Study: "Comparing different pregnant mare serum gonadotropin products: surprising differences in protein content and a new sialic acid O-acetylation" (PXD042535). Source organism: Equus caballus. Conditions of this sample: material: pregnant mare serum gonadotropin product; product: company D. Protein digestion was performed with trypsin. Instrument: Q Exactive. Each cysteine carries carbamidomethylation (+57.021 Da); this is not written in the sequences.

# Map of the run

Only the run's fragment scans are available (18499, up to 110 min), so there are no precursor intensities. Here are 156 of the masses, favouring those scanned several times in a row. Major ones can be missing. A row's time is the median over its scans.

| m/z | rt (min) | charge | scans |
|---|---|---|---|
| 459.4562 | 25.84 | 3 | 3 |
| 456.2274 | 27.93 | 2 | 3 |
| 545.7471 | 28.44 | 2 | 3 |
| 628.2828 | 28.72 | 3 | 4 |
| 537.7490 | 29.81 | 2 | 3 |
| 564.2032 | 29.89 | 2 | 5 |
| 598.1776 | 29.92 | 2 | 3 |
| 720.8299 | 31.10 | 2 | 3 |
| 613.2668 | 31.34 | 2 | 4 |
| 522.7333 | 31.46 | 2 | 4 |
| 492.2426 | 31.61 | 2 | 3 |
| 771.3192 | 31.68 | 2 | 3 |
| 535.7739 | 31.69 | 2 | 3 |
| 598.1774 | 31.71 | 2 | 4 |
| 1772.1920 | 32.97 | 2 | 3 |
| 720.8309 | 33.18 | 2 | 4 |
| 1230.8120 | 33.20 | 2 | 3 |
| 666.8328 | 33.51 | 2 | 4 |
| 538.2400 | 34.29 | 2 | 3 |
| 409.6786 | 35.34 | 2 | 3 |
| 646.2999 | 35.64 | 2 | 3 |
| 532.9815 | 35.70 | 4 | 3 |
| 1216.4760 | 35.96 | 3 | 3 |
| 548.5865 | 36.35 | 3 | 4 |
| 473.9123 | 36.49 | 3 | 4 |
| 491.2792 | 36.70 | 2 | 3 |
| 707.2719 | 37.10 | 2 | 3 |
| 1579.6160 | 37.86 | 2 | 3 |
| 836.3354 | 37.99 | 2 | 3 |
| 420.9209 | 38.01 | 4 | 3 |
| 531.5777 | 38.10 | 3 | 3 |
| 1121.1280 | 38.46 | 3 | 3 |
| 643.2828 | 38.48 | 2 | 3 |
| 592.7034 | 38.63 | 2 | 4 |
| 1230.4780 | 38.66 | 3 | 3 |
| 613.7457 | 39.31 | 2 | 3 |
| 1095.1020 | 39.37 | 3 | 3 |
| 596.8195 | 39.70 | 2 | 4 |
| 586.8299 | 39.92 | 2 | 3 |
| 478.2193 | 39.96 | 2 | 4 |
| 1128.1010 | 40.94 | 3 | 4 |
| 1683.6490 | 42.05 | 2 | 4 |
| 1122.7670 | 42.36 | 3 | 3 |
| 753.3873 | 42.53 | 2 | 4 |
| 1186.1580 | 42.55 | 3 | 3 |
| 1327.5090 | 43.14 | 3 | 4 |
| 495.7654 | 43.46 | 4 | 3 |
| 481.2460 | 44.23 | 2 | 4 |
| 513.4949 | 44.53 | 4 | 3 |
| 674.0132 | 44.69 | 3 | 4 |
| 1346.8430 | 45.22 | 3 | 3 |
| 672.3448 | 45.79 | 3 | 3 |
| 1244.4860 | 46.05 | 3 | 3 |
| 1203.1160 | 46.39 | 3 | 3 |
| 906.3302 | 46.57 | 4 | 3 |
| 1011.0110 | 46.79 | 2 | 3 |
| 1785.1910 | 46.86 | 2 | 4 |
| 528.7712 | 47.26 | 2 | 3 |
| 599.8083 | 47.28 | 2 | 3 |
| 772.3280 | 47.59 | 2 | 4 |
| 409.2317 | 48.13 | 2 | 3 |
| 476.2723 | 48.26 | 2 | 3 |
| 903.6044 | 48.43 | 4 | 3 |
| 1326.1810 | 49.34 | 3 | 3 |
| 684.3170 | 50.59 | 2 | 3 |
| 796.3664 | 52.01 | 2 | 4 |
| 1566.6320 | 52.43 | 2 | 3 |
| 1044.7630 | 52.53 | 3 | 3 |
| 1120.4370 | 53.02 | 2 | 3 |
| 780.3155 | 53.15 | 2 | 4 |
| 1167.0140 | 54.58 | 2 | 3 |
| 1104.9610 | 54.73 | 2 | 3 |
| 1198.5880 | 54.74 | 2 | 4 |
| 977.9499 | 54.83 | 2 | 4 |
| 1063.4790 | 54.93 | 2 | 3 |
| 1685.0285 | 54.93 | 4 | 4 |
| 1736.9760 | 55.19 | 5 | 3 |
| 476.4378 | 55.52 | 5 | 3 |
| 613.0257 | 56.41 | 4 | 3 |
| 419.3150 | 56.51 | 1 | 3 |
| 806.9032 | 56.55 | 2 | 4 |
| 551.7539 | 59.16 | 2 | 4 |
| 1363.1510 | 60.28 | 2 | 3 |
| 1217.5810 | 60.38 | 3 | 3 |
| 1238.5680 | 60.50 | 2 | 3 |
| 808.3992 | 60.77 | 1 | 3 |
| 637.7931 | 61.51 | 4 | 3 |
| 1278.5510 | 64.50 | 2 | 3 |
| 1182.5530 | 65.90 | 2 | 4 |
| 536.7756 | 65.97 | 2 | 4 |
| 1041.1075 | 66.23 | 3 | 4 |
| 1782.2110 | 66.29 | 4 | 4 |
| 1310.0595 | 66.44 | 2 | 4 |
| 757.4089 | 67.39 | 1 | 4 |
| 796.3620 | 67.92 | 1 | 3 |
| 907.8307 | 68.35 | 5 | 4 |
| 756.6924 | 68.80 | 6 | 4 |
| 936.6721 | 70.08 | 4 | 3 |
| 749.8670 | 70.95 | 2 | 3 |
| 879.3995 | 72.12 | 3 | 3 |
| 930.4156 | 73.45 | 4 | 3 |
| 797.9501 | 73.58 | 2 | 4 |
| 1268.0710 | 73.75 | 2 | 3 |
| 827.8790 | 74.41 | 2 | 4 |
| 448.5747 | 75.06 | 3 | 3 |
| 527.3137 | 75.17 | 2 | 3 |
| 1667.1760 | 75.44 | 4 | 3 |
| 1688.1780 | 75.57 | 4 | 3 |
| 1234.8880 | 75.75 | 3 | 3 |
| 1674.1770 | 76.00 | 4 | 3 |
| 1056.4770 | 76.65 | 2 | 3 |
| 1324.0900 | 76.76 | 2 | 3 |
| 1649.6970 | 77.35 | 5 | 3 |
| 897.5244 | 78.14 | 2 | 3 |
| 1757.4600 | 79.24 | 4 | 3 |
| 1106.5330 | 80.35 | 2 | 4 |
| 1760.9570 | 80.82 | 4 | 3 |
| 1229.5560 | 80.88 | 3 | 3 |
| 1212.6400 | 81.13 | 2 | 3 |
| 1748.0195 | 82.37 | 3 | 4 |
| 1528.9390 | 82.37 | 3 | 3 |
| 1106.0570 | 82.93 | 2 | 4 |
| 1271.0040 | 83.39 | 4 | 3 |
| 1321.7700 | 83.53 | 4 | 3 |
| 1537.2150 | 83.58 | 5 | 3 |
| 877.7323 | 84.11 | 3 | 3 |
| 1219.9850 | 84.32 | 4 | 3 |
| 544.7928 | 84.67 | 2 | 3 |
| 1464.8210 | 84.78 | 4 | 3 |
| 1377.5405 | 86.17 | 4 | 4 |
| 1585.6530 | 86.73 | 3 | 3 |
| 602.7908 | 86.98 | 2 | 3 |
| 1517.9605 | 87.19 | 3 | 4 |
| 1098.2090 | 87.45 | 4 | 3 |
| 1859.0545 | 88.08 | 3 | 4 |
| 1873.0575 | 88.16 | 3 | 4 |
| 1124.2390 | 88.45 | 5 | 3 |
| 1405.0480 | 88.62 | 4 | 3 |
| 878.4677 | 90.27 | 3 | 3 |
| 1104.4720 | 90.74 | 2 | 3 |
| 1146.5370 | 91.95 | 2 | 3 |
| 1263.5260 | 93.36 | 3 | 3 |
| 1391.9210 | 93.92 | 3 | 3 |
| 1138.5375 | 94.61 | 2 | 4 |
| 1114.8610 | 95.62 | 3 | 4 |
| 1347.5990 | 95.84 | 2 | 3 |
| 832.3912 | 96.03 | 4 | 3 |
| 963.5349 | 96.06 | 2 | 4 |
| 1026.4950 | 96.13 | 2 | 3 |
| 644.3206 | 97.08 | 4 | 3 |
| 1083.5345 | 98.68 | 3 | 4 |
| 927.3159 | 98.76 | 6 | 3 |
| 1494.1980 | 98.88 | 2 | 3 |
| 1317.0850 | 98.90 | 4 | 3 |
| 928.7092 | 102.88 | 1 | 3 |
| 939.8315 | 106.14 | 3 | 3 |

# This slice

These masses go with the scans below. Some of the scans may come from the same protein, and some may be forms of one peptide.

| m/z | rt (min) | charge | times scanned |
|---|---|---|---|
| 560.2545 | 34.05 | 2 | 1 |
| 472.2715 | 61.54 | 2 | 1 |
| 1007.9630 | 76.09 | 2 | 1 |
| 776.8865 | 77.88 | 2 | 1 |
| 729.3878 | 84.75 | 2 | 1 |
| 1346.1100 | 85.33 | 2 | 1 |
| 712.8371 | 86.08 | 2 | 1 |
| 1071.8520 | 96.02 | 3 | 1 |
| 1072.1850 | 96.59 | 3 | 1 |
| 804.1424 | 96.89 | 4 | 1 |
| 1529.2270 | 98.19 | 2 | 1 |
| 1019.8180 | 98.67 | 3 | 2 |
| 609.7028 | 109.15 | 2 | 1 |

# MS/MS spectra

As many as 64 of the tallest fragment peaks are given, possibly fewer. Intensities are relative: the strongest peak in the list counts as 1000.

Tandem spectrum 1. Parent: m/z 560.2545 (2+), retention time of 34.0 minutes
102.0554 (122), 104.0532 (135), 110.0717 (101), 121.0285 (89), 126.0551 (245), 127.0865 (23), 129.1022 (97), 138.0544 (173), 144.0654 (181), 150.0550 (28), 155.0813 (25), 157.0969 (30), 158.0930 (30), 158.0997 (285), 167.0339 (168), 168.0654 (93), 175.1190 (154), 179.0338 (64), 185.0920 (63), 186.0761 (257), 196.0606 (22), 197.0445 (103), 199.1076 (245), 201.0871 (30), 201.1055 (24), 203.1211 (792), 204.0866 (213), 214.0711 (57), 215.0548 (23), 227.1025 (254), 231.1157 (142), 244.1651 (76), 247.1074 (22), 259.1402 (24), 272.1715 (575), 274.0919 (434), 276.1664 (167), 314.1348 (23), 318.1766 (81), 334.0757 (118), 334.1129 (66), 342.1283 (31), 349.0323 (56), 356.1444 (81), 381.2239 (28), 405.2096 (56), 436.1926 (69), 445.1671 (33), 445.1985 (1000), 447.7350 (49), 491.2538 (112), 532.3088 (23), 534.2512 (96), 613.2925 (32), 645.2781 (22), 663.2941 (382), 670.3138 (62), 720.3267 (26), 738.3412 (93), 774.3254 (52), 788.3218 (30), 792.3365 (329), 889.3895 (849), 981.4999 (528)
Possible peptides: {"MVPEEEETR": 0.99}
Source protein: Interleukin-1 receptor type 2 (IL1R2, A0A9L0TQF6)
Peak assignments: 102.0554 [imm. E], 104.0532 [imm. M], 158.0930 [y1-NH3+], 175.1190 [y1+], 199.1076 [int(PE-CO)], 203.1211 [a2+], 227.1025 [int(PE)], 231.1157 [b2+], 259.1402 [y2-NH3+], 276.1664 [y2+], 356.1444 [int(PEE)], 405.2096 [y3+], 436.1926 [y7-H2O++], 445.1985 [y7++], 534.2512 [y4+], 645.2781 [y5-H2O+], 663.2941 [y5+], 774.3254 [y6-H2O+], 792.3365 [y6+], 889.3895 [y7+]

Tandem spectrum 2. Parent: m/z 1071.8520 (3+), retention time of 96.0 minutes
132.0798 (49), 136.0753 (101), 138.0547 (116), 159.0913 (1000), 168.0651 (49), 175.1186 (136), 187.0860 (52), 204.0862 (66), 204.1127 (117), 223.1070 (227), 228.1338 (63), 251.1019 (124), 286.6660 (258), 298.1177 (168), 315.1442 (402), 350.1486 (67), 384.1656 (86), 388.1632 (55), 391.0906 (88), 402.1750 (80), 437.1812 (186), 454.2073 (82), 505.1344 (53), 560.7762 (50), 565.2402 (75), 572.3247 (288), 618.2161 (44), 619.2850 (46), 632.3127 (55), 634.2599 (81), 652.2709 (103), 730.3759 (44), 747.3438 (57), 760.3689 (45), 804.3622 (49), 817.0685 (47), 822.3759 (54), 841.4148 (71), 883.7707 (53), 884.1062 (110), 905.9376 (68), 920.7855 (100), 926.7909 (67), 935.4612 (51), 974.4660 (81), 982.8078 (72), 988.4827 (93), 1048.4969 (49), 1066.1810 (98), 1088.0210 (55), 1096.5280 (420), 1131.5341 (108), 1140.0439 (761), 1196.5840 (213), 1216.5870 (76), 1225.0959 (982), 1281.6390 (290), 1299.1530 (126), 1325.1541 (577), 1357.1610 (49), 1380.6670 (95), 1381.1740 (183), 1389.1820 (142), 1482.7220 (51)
Possible peptides: {"SYWQSLGISPFHEYAEVVFTANDSGPRR": 0.99}
Source protein: Transthyretin (TTR, F6UL68)
Peak assignments: 136.0753 [imm. Y], 159.0913 [imm. W], 175.1186 [y1+], 223.1070 [a2+], 251.1019 [b2+], 286.6660 [y5++], 315.1442 [int(WQ)], 350.1486 [int(YW)], 384.1656 [int(WQS-H2O)], 402.1750 [int(WQS)], 437.1812 [b3+], 560.7762 [y10++], 565.2402 [b4+], 572.3247 [y5+], 634.2599 [b5-H2O+], 652.2709 [b5+], 747.3438 [b6-H2O+], 804.3622 [b7-H2O+], 822.3759 [b7+], 841.4148 [y15++], 905.9376 [y16++], 935.4612 [b8+], 974.4660 [y17++], 988.4827 [y26+++], 1066.1810 [precursor-NH3+++], 1088.0210 [y19-NH3++], 1096.5280 [y19++], 1131.5341 [y20-NH3++], 1140.0439 [y20++], 1196.5840 [y21++], 1216.5870 [y22-NH3++], 1225.0959 [y22++], 1281.6390 [y23++], 1325.1541 [y24++], 1380.6670 [y25-NH3++], 1381.1740 [y25-NH3++ isotope], 1389.1820 [y25++]

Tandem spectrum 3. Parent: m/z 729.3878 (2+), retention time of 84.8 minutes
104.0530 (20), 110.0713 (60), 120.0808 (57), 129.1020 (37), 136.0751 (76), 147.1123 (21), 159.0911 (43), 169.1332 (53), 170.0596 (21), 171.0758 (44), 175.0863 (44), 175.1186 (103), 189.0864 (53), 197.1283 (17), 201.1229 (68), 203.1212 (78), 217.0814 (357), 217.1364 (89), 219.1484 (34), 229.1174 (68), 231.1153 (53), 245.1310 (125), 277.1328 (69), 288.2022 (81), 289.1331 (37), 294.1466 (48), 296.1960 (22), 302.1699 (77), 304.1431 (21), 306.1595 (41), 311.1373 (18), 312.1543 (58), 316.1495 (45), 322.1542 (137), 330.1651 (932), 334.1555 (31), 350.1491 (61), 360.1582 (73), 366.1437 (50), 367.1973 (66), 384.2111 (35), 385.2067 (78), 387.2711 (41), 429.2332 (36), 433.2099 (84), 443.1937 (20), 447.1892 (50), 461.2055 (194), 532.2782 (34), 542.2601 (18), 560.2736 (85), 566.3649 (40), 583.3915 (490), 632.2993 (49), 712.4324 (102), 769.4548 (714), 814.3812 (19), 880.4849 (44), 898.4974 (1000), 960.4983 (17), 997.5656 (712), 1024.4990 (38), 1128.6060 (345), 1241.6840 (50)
Possible peptides: {"TDLMVEGEPVVLR": 0.99}
Source protein: Interleukin-1 receptor type 2 (IL1R2, A0A9L0TQF6)
Peak assignments: 104.0530 [imm. M], 169.1332 [int(PV-CO)], 175.1186 [y1+], 189.0864 [a2+], 197.1283 [int(PV)], 201.1229 [int(DL-CO)], 203.1212 [int(MV-CO)], 217.0814 [b2+], 217.1364 [int(LM-CO)], 229.1174 [int(DL)], 231.1153 [int(MV)], 245.1310 [int(LM)], 288.2022 [y2+], 296.1960 [int(PVV)], 302.1699 [a3+], 312.1543 [b3-H2O+], 330.1651 [b3+], 360.1582 [int(DLM)], 387.2711 [y3+], 433.2099 [a4+], 443.1937 [b4-H2O+], 461.2055 [b4+], 532.2782 [a5+], 542.2601 [b5-H2O+], 560.2736 [b5+], 566.3649 [y5-NH3+], 583.3915 [y5+], 712.4324 [y6+], 769.4548 [y7+], 880.4849 [y8-H2O+], 898.4974 [y8+], 997.5656 [y9+], 1128.6060 [y10+], 1241.6840 [y11+]

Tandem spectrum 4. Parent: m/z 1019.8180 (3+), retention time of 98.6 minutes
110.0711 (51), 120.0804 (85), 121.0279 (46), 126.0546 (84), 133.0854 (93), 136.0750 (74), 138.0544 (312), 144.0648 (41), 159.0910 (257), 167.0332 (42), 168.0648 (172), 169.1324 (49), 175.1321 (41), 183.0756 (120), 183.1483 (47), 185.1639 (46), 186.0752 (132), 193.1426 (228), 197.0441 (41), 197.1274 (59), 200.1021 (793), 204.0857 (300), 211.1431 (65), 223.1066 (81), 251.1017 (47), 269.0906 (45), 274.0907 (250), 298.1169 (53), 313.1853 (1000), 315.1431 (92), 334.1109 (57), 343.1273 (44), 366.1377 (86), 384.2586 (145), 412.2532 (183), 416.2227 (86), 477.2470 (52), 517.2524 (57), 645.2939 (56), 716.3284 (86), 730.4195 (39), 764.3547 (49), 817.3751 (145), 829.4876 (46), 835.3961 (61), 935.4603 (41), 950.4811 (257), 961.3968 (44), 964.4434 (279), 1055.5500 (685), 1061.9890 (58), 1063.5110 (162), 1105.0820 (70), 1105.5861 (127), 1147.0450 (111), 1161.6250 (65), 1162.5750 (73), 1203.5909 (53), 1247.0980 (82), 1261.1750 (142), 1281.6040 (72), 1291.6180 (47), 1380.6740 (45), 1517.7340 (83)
Against scan 2, this peptide measures about 156.10 Da lighter. The peaks in common include that scan's b2+ and b8+. Moved by the same mass, divided by the ion's charge: scan 2's y5+ to 416.2227 (y4+ here), y20++ to 1061.9890 (y19++ here), y22++ to 1147.0450 (y21++ here), y23++ to 1203.5909 (y22++ here), y24++ to 1247.0980 (y23++ here).
Possible peptides: {"SYWQSLGISPFHEYAEVVFTANDSGPR": 0.99}
Source protein: Transthyretin (TTR, F6UL68)
Peak assignments: 110.0711 [imm. H], 120.0804 [imm. F], 136.0750 [imm. Y], 159.0910 [imm. W], 200.1021 [y4-NH3++], 223.1066 [a2+], 251.1017 [b2+], 416.2227 [y4+], 645.2939 [y6+], 716.3284 [y7+], 817.3751 [y8+], 935.4603 [b8+], 964.4434 [y9+], 1061.9890 [y19++], 1063.5110 [y10+], 1147.0450 [y21++], 1162.5750 [y11+], 1203.5909 [y22++], 1247.0980 [y23++], 1291.6180 [y12+]

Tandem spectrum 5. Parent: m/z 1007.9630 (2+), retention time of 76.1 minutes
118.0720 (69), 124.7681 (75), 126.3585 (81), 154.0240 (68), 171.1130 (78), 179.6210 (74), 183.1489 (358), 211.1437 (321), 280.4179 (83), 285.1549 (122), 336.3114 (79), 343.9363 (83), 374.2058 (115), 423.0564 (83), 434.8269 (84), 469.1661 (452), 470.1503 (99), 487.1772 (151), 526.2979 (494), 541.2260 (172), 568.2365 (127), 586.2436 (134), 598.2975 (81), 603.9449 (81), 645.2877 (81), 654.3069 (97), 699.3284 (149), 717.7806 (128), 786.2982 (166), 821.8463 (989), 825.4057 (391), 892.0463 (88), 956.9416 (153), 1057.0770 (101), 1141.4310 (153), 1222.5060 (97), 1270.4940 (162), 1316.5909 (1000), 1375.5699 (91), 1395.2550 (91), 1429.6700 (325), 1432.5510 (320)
Possible peptides: {"EGDNAVLPCFSPSDGPPQK": 0.90}
Source protein: CD19 (CD19, I1TPS3)
Peak assignments: 171.1130 [int(AV)], 183.1489 [int(LP-CO)], 211.1437 [int(LP)], 285.1549 [int(NAV)], 469.1661 [b5-H2O+], 470.1503 [b5-NH3+], 487.1772 [b5+], 526.2979 [y5+], 568.2365 [b6-H2O+], 586.2436 [b6+], 699.3284 [b7+], 825.4057 [y8+], 1316.5909 [y12+], 1429.6700 [y13+]

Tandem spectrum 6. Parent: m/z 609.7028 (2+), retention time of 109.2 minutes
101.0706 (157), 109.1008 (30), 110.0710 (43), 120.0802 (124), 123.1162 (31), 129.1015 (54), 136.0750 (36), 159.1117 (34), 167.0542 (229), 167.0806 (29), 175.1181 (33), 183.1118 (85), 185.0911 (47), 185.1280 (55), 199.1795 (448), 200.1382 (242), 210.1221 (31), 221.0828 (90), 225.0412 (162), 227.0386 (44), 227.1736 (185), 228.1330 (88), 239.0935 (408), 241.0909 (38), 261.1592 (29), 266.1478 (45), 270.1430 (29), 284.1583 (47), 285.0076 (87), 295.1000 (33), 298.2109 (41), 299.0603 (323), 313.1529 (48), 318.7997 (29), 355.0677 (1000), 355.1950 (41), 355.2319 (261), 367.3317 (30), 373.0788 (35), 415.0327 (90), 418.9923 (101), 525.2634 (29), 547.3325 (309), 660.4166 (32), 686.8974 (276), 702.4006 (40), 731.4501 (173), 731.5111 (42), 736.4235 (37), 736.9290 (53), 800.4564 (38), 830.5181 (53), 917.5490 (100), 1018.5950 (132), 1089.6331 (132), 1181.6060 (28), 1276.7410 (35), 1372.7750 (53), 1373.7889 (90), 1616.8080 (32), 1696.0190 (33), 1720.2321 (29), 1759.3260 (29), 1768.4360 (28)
Possible peptides: unknown

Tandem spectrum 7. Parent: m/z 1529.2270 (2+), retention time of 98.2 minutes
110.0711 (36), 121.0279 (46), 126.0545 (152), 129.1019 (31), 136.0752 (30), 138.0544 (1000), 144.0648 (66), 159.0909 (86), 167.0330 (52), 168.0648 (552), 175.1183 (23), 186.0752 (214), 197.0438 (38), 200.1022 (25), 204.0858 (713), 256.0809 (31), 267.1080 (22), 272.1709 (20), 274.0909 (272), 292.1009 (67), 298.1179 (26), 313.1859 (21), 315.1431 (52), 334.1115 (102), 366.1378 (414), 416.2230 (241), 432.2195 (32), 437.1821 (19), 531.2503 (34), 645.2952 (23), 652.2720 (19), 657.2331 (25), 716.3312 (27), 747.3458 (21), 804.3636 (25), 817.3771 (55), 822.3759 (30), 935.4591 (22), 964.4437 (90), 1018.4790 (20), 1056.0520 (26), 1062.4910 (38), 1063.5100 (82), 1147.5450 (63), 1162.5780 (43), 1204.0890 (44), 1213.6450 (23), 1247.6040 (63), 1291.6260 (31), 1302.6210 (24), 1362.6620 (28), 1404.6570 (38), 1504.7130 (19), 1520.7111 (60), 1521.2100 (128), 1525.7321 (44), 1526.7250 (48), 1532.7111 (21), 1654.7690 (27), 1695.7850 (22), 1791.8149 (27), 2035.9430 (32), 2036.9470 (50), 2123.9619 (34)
The same neutral mass as scan 4, in a different charge state and at about the same time. Recurring here: scan 4's y4+, y6+, y7+, y8+, y9+, y10+, y11+ and y12+.
Possible peptides: {"SYWQSLGISPFHEYAEVVFTANDSGPR": 0.99}
Source protein: Transthyretin (TTR, F6UL68)
Peak assignments: 110.0711 [imm. H], 136.0752 [imm. Y], 159.0909 [imm. W], 175.1183 [y1+], 272.1709 [y2+], 416.2230 [y4+], 437.1821 [b3+], 531.2503 [y5+], 645.2952 [y6+], 652.2720 [b5+], 716.3312 [y7+], 747.3458 [b6-H2O+], 804.3636 [b7-H2O+], 817.3771 [y8+], 822.3759 [b7+], 935.4591 [b8+], 964.4437 [y9+], 1018.4790 [y18++], 1063.5100 [y10+], 1162.5780 [y11+], 1291.6260 [y12+], 1302.6210 [y24-NH3++], 1362.6620 [y13+], 1504.7130 [a13+], 1520.7111 [precursor-NH3++], 1521.2100 [precursor-NH3++ isotope], 1525.7321 [y14+], 1526.7250 [y14+ isotope], 1532.7111 [b13+], 1654.7690 [y15+], 1695.7850 [b14+], 1791.8149 [y16+], 2035.9430 [y18+], 2036.9470 [y18+ isotope]

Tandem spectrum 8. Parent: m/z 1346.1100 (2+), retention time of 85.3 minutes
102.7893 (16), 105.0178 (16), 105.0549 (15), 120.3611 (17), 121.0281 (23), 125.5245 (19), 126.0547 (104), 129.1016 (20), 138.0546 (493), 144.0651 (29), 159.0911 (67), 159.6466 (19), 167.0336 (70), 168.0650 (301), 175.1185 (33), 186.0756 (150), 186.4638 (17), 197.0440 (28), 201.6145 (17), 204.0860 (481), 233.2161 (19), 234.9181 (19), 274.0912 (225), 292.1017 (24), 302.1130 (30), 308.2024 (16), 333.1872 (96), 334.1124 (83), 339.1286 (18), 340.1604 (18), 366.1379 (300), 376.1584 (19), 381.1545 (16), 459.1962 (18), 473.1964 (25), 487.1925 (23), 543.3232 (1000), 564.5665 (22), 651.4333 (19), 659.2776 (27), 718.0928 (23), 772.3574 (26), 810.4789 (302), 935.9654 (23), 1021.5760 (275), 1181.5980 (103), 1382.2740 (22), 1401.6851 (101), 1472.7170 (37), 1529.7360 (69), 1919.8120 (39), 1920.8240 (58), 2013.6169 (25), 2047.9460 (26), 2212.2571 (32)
Possible peptides: {"WDGQTAICDDGAGYCPNPGIPLGTR": 0.90}
Source protein: Complement factor B (CFB, A0A3Q2IDD2)
Peak assignments: 159.0911 [imm. W], 175.1185 [y1+], 302.1130 [b2+], 333.1872 [y3+], 459.1962 [a4+], 487.1925 [b4+], 543.3232 [y5+], 659.2776 [b6+], 772.3574 [b7+], 810.4789 [y8+], 1021.5760 [y10+], 1181.5980 [y11+], 1401.6851 [y13+], 1472.7170 [y14+], 1529.7360 [y15+], 1919.8120 [y18+], 1920.8240 [y18+ isotope]

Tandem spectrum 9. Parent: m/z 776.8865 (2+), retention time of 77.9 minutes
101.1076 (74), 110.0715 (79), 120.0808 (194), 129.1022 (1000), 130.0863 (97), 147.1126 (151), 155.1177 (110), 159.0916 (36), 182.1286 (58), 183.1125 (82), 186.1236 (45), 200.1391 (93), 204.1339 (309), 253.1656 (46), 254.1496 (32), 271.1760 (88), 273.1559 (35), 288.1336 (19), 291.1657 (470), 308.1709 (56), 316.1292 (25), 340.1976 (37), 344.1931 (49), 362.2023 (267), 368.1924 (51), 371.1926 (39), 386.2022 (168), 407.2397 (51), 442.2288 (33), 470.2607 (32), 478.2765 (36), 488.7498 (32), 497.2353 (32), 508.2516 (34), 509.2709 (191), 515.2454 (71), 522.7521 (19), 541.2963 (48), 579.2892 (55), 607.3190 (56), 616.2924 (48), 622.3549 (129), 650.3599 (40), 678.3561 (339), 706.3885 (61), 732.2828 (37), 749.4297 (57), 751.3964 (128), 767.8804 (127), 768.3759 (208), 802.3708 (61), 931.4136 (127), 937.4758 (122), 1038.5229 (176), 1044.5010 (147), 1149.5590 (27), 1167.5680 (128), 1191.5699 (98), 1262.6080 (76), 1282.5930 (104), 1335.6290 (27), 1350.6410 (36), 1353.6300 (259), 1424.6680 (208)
Possible peptides: {"KAADETWELFASGK": 0.99}
Source protein: Transthyretin (TTR, F6UL68)
Peak assignments: 101.1076 [a1+], 120.0808 [imm. F], 129.1022 [y1-H2O+], 130.0863 [y1-NH3+], 147.1126 [y1+], 159.0916 [imm. W], 182.1286 [b2-H2O+], 183.1125 [b2-NH3+], 186.1236 [y2-H2O+], 200.1391 [b2+], 204.1339 [y2+], 253.1656 [b3-H2O+], 254.1496 [b3-NH3+], 271.1760 [b3+], 273.1559 [y3-H2O+], 288.1336 [int(TW)], 291.1657 [y3+], 316.1292 [int(WE)], 344.1931 [y4-H2O+], 362.2023 [y4+], 368.1924 [b4-H2O+], 386.2022 [b4+], 497.2353 [b5-H2O+], 509.2709 [y5+], 515.2454 [b5+], 522.7521 [b9++], 616.2924 [b6+], 622.3549 [y6+], 751.3964 [y7+], 767.8804 [precursor-H2O++], 768.3759 [precursor-NH3++], 802.3708 [b7+], 931.4136 [b8+], 937.4758 [y8+], 1038.5229 [y9+], 1044.5010 [b9+], 1149.5590 [y10-H2O+], 1167.5680 [y10+], 1191.5699 [b10+], 1262.6080 [b11+], 1282.5930 [y11+], 1335.6290 [y12-H2O+], 1353.6300 [y12+], 1424.6680 [y13+]

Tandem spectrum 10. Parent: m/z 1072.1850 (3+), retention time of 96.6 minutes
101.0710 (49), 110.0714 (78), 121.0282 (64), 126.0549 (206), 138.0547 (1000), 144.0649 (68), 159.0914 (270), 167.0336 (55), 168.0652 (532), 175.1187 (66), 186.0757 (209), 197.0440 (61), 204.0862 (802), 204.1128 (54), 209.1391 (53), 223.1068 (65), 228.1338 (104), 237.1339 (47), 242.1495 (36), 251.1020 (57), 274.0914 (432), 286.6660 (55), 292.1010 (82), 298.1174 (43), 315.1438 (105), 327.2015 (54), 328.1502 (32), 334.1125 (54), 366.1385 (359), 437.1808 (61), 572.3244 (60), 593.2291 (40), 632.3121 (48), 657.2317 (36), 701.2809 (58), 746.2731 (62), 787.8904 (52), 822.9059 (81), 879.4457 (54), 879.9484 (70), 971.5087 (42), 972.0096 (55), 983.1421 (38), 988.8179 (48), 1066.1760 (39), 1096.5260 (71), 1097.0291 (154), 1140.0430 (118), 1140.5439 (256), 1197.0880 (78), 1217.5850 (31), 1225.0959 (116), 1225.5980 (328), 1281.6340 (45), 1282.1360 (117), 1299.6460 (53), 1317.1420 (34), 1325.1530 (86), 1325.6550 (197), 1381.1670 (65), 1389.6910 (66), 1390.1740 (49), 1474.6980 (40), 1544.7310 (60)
Possible peptides: {"SYWQSLGISPFHEYAEVVFTANDSGPRR at M+1": 0.60, "SYWQSLGISPFHEYAEVVFTAN(deam)DSGPRR": 0.30}
Source protein: Transthyretin (TTR, F6UL68)
Peak assignments (first sequence): 101.0710 [imm. Q], 110.0714 [imm. H], 159.0914 [imm. W], 175.1187 [y1+], 223.1068 [a2+], 251.1020 [b2+], 286.6660 [y5++], 437.1808 [b3+], 572.3244 [y5+], 1066.1760 [precursor-NH3+++], 1096.5260 [y19++], 1097.0291 [y19++ isotope], 1140.0430 [y20++], 1140.5439 [y20++ isotope], 1225.0959 [y22++], 1225.5980 [y22++ isotope], 1281.6340 [y23++], 1282.1360 [y23++ isotope], 1325.1530 [y24++], 1325.6550 [y24++ isotope]

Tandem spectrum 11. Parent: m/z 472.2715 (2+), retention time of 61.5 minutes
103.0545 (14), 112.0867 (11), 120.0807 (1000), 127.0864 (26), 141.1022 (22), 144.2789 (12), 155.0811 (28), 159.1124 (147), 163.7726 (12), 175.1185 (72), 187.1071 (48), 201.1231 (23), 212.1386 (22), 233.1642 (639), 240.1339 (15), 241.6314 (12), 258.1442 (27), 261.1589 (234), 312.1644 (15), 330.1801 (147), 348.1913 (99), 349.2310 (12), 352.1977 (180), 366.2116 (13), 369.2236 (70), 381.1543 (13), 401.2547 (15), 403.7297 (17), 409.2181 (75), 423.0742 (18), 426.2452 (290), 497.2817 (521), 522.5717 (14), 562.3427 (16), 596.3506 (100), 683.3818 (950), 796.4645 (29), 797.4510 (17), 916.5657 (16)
Possible peptides: {"FLSVAGPPR": 0.99}
Source protein: Interleukin-1 receptor type 2 (IL1R2, A0A9L0TQF6)
Peak assignments: 112.0867 [imm. R-NH3], 120.0807 [imm. F], 127.0864 [int(GP-CO)], 155.0811 [int(GP)], 159.1124 [int(SV-CO)], 175.1185 [y1+], 187.1071 [int(SV)], 201.1231 [int(LS)], 233.1642 [a2+], 240.1339 [int(SVA-H2O)], 258.1442 [int(SVA)], 261.1589 [b2+], 330.1801 [b3-H2O+], 348.1913 [b3+], 352.1977 [y3-NH3+], 369.2236 [y3+], 409.2181 [y4-NH3+], 426.2452 [y4+], 497.2817 [y5+], 596.3506 [y6+], 683.3818 [y7+], 796.4645 [y8+]

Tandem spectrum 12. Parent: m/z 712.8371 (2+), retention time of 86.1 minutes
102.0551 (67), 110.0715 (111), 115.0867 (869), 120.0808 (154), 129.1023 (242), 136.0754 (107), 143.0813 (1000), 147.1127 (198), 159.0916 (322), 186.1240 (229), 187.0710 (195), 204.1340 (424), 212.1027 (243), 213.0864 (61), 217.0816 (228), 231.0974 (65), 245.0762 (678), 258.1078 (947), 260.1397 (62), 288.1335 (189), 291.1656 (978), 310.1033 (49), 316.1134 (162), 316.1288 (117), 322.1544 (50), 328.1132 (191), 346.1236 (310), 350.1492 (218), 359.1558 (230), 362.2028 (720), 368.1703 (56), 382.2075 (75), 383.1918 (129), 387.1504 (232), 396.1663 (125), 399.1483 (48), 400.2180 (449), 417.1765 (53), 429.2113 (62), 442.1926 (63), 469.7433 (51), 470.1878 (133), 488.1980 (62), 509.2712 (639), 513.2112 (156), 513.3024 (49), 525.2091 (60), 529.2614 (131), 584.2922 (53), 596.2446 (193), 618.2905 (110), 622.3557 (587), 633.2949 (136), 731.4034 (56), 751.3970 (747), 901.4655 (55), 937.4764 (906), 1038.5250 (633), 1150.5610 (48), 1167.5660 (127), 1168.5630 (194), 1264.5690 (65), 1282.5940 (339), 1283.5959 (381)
Against scan 9, the neutral mass is about 128.10 Da lighter. Shared peaks include scan 9's y4+, y5+, y6+, y7+, y8+, y9+, y10+ and y11+. Shifted by that mass: scan 9's b3+ to 143.0813 (b2+ here), b4+ to 258.1078 (b3+ here), b5+ to 387.1504 (b4+ here), b6+ to 488.1980 (b5+ here).
Possible peptides: {"AADETWELFASGK": 0.99}
Source protein: Transthyretin (TTR, F6UL68)
Peak assignments: 102.0551 [imm. E], 115.0867 [a2+], 120.0808 [imm. F], 129.1023 [y1-H2O+], 143.0813 [b2+], 147.1127 [y1+], 159.0916 [imm. W], 186.1240 [y2-H2O+], 187.0710 [int(AD)], 204.1340 [y2+], 213.0864 [int(ET-H2O)], 217.0816 [int(DE-CO)], 231.0974 [int(ET)], 245.0762 [int(DE)], 258.1078 [b3+], 260.1397 [int(TW-CO)], 288.1335 [int(TW)], 291.1656 [y3+], 316.1134 [int(ADE)], 316.1288 [int(WE)], 328.1132 [int(DET-H2O)], 346.1236 [int(DET)], 359.1558 [a4+], 362.2028 [y4+], 387.1504 [b4+], 417.1765 [int(ETW)], 429.2113 [int(WEL)], 470.1878 [b5-H2O+], 488.1980 [b5+], 509.2712 [y5+], 584.2922 [y10++], 622.3557 [y6+], 751.3970 [y7+], 937.4764 [y8+], 1038.5250 [y9+], 1167.5660 [y10+], 1282.5940 [y11+], 1283.5959 [y11+ isotope]

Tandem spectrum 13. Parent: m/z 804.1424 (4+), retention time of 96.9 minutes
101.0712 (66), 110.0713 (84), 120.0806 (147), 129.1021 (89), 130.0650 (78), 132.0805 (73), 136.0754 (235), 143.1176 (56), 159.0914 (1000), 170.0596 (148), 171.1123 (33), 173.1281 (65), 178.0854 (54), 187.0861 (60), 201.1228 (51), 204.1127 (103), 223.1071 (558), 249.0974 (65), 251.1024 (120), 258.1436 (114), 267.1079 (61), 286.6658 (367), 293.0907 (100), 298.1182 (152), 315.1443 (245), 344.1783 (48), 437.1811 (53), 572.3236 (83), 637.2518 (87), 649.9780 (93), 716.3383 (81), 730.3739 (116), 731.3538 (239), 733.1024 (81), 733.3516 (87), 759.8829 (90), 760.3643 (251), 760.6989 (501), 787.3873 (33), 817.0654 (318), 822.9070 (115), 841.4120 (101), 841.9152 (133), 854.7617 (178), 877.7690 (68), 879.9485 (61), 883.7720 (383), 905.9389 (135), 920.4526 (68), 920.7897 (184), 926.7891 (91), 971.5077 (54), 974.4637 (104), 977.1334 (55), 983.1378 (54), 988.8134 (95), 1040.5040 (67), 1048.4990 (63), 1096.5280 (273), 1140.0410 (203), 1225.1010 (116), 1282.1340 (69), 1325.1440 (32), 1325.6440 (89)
Same neutral mass as scan 2, at another charge. Recurring here: that scan's y5++, y15++, y16++, y17++, y19++, y20++, y22++ and y24++.
Possible peptides: {"SYWQSLGISPFHEYAEVVFTANDSGPRR": 0.90}
Source protein: Transthyretin (TTR, F6UL68)
Peak assignments: 101.0712 [imm. Q], 110.0713 [imm. H], 120.0806 [imm. F], 136.0754 [imm. Y], 143.1176 [int(LG-CO)], 159.0914 [imm. W], 171.1123 [int(LG)], 173.1281 [int(SL-CO)], 201.1228 [int(SL)], 223.1071 [a2+], 249.0974 [int(HE-H2O)], 251.1024 [b2+], 258.1436 [int(SLG)], 267.1079 [int(HE)], 286.6658 [y5++], 315.1443 [int(WQ)], 344.1783 [y6++], 437.1811 [b3+], 572.3236 [y5+], 649.9780 [y17+++], 731.3538 [y19+++], 759.8829 [y14++], 760.3643 [y20+++], 760.6989 [y20+++ isotope], 817.0654 [y22+++], 841.4120 [y15++], 841.9152 [y15++ isotope], 854.7617 [y23+++], 883.7720 [y24+++], 905.9389 [y16++], 974.4637 [y17++], 1096.5280 [y19++], 1140.0410 [y20++], 1225.1010 [y22++], 1325.1440 [y24++], 1325.6440 [y24++ isotope]

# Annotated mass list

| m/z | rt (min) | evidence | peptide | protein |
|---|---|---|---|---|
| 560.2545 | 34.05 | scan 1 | MVPEEEETR | IL1R2 |
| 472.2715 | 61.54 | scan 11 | FLSVAGPPR | IL1R2 |
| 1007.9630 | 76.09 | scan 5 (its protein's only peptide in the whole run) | EGDNAVLPCFSPSDGPPQK | CD19 (rests on one peptide) |
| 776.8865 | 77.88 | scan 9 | KAADETWELFASGK | TTR |
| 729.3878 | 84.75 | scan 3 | TDLMVEGEPVVLR | IL1R2 |
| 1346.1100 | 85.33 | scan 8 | WDGQTAICDDGAGYCPNPGIPLGTR | CFB |
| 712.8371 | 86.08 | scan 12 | AADETWELFASGK | TTR |
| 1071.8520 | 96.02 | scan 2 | SYWQSLGISPFHEYAEVVFTANDSGPRR | TTR |
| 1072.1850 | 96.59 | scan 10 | SYWQSLGISPFHEYAEVVFTANDSGPRR at M+1 (uncertain) | TTR |
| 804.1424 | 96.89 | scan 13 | SYWQSLGISPFHEYAEVVFTANDSGPRR | TTR |
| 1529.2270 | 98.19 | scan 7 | SYWQSLGISPFHEYAEVVFTANDSGPR | TTR |
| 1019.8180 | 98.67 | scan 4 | SYWQSLGISPFHEYAEVVFTANDSGPR | TTR |
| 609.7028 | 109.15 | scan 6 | unknown | - |

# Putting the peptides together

- Scans 1, 3 and 11: 3 peptides of Interleukin-1 receptor type 2 (IL1R2, A0A9L0TQF6). These scans cover residues 74-86, 114-122 and 220-228 of its 440 residues.
- Scans 2, 4, 7, 9, 10, 12 and 13: 4 peptides of Transthyretin (TTR, F6UL68). These scans cover residues 55-68 and 97-124 of its 147 residues.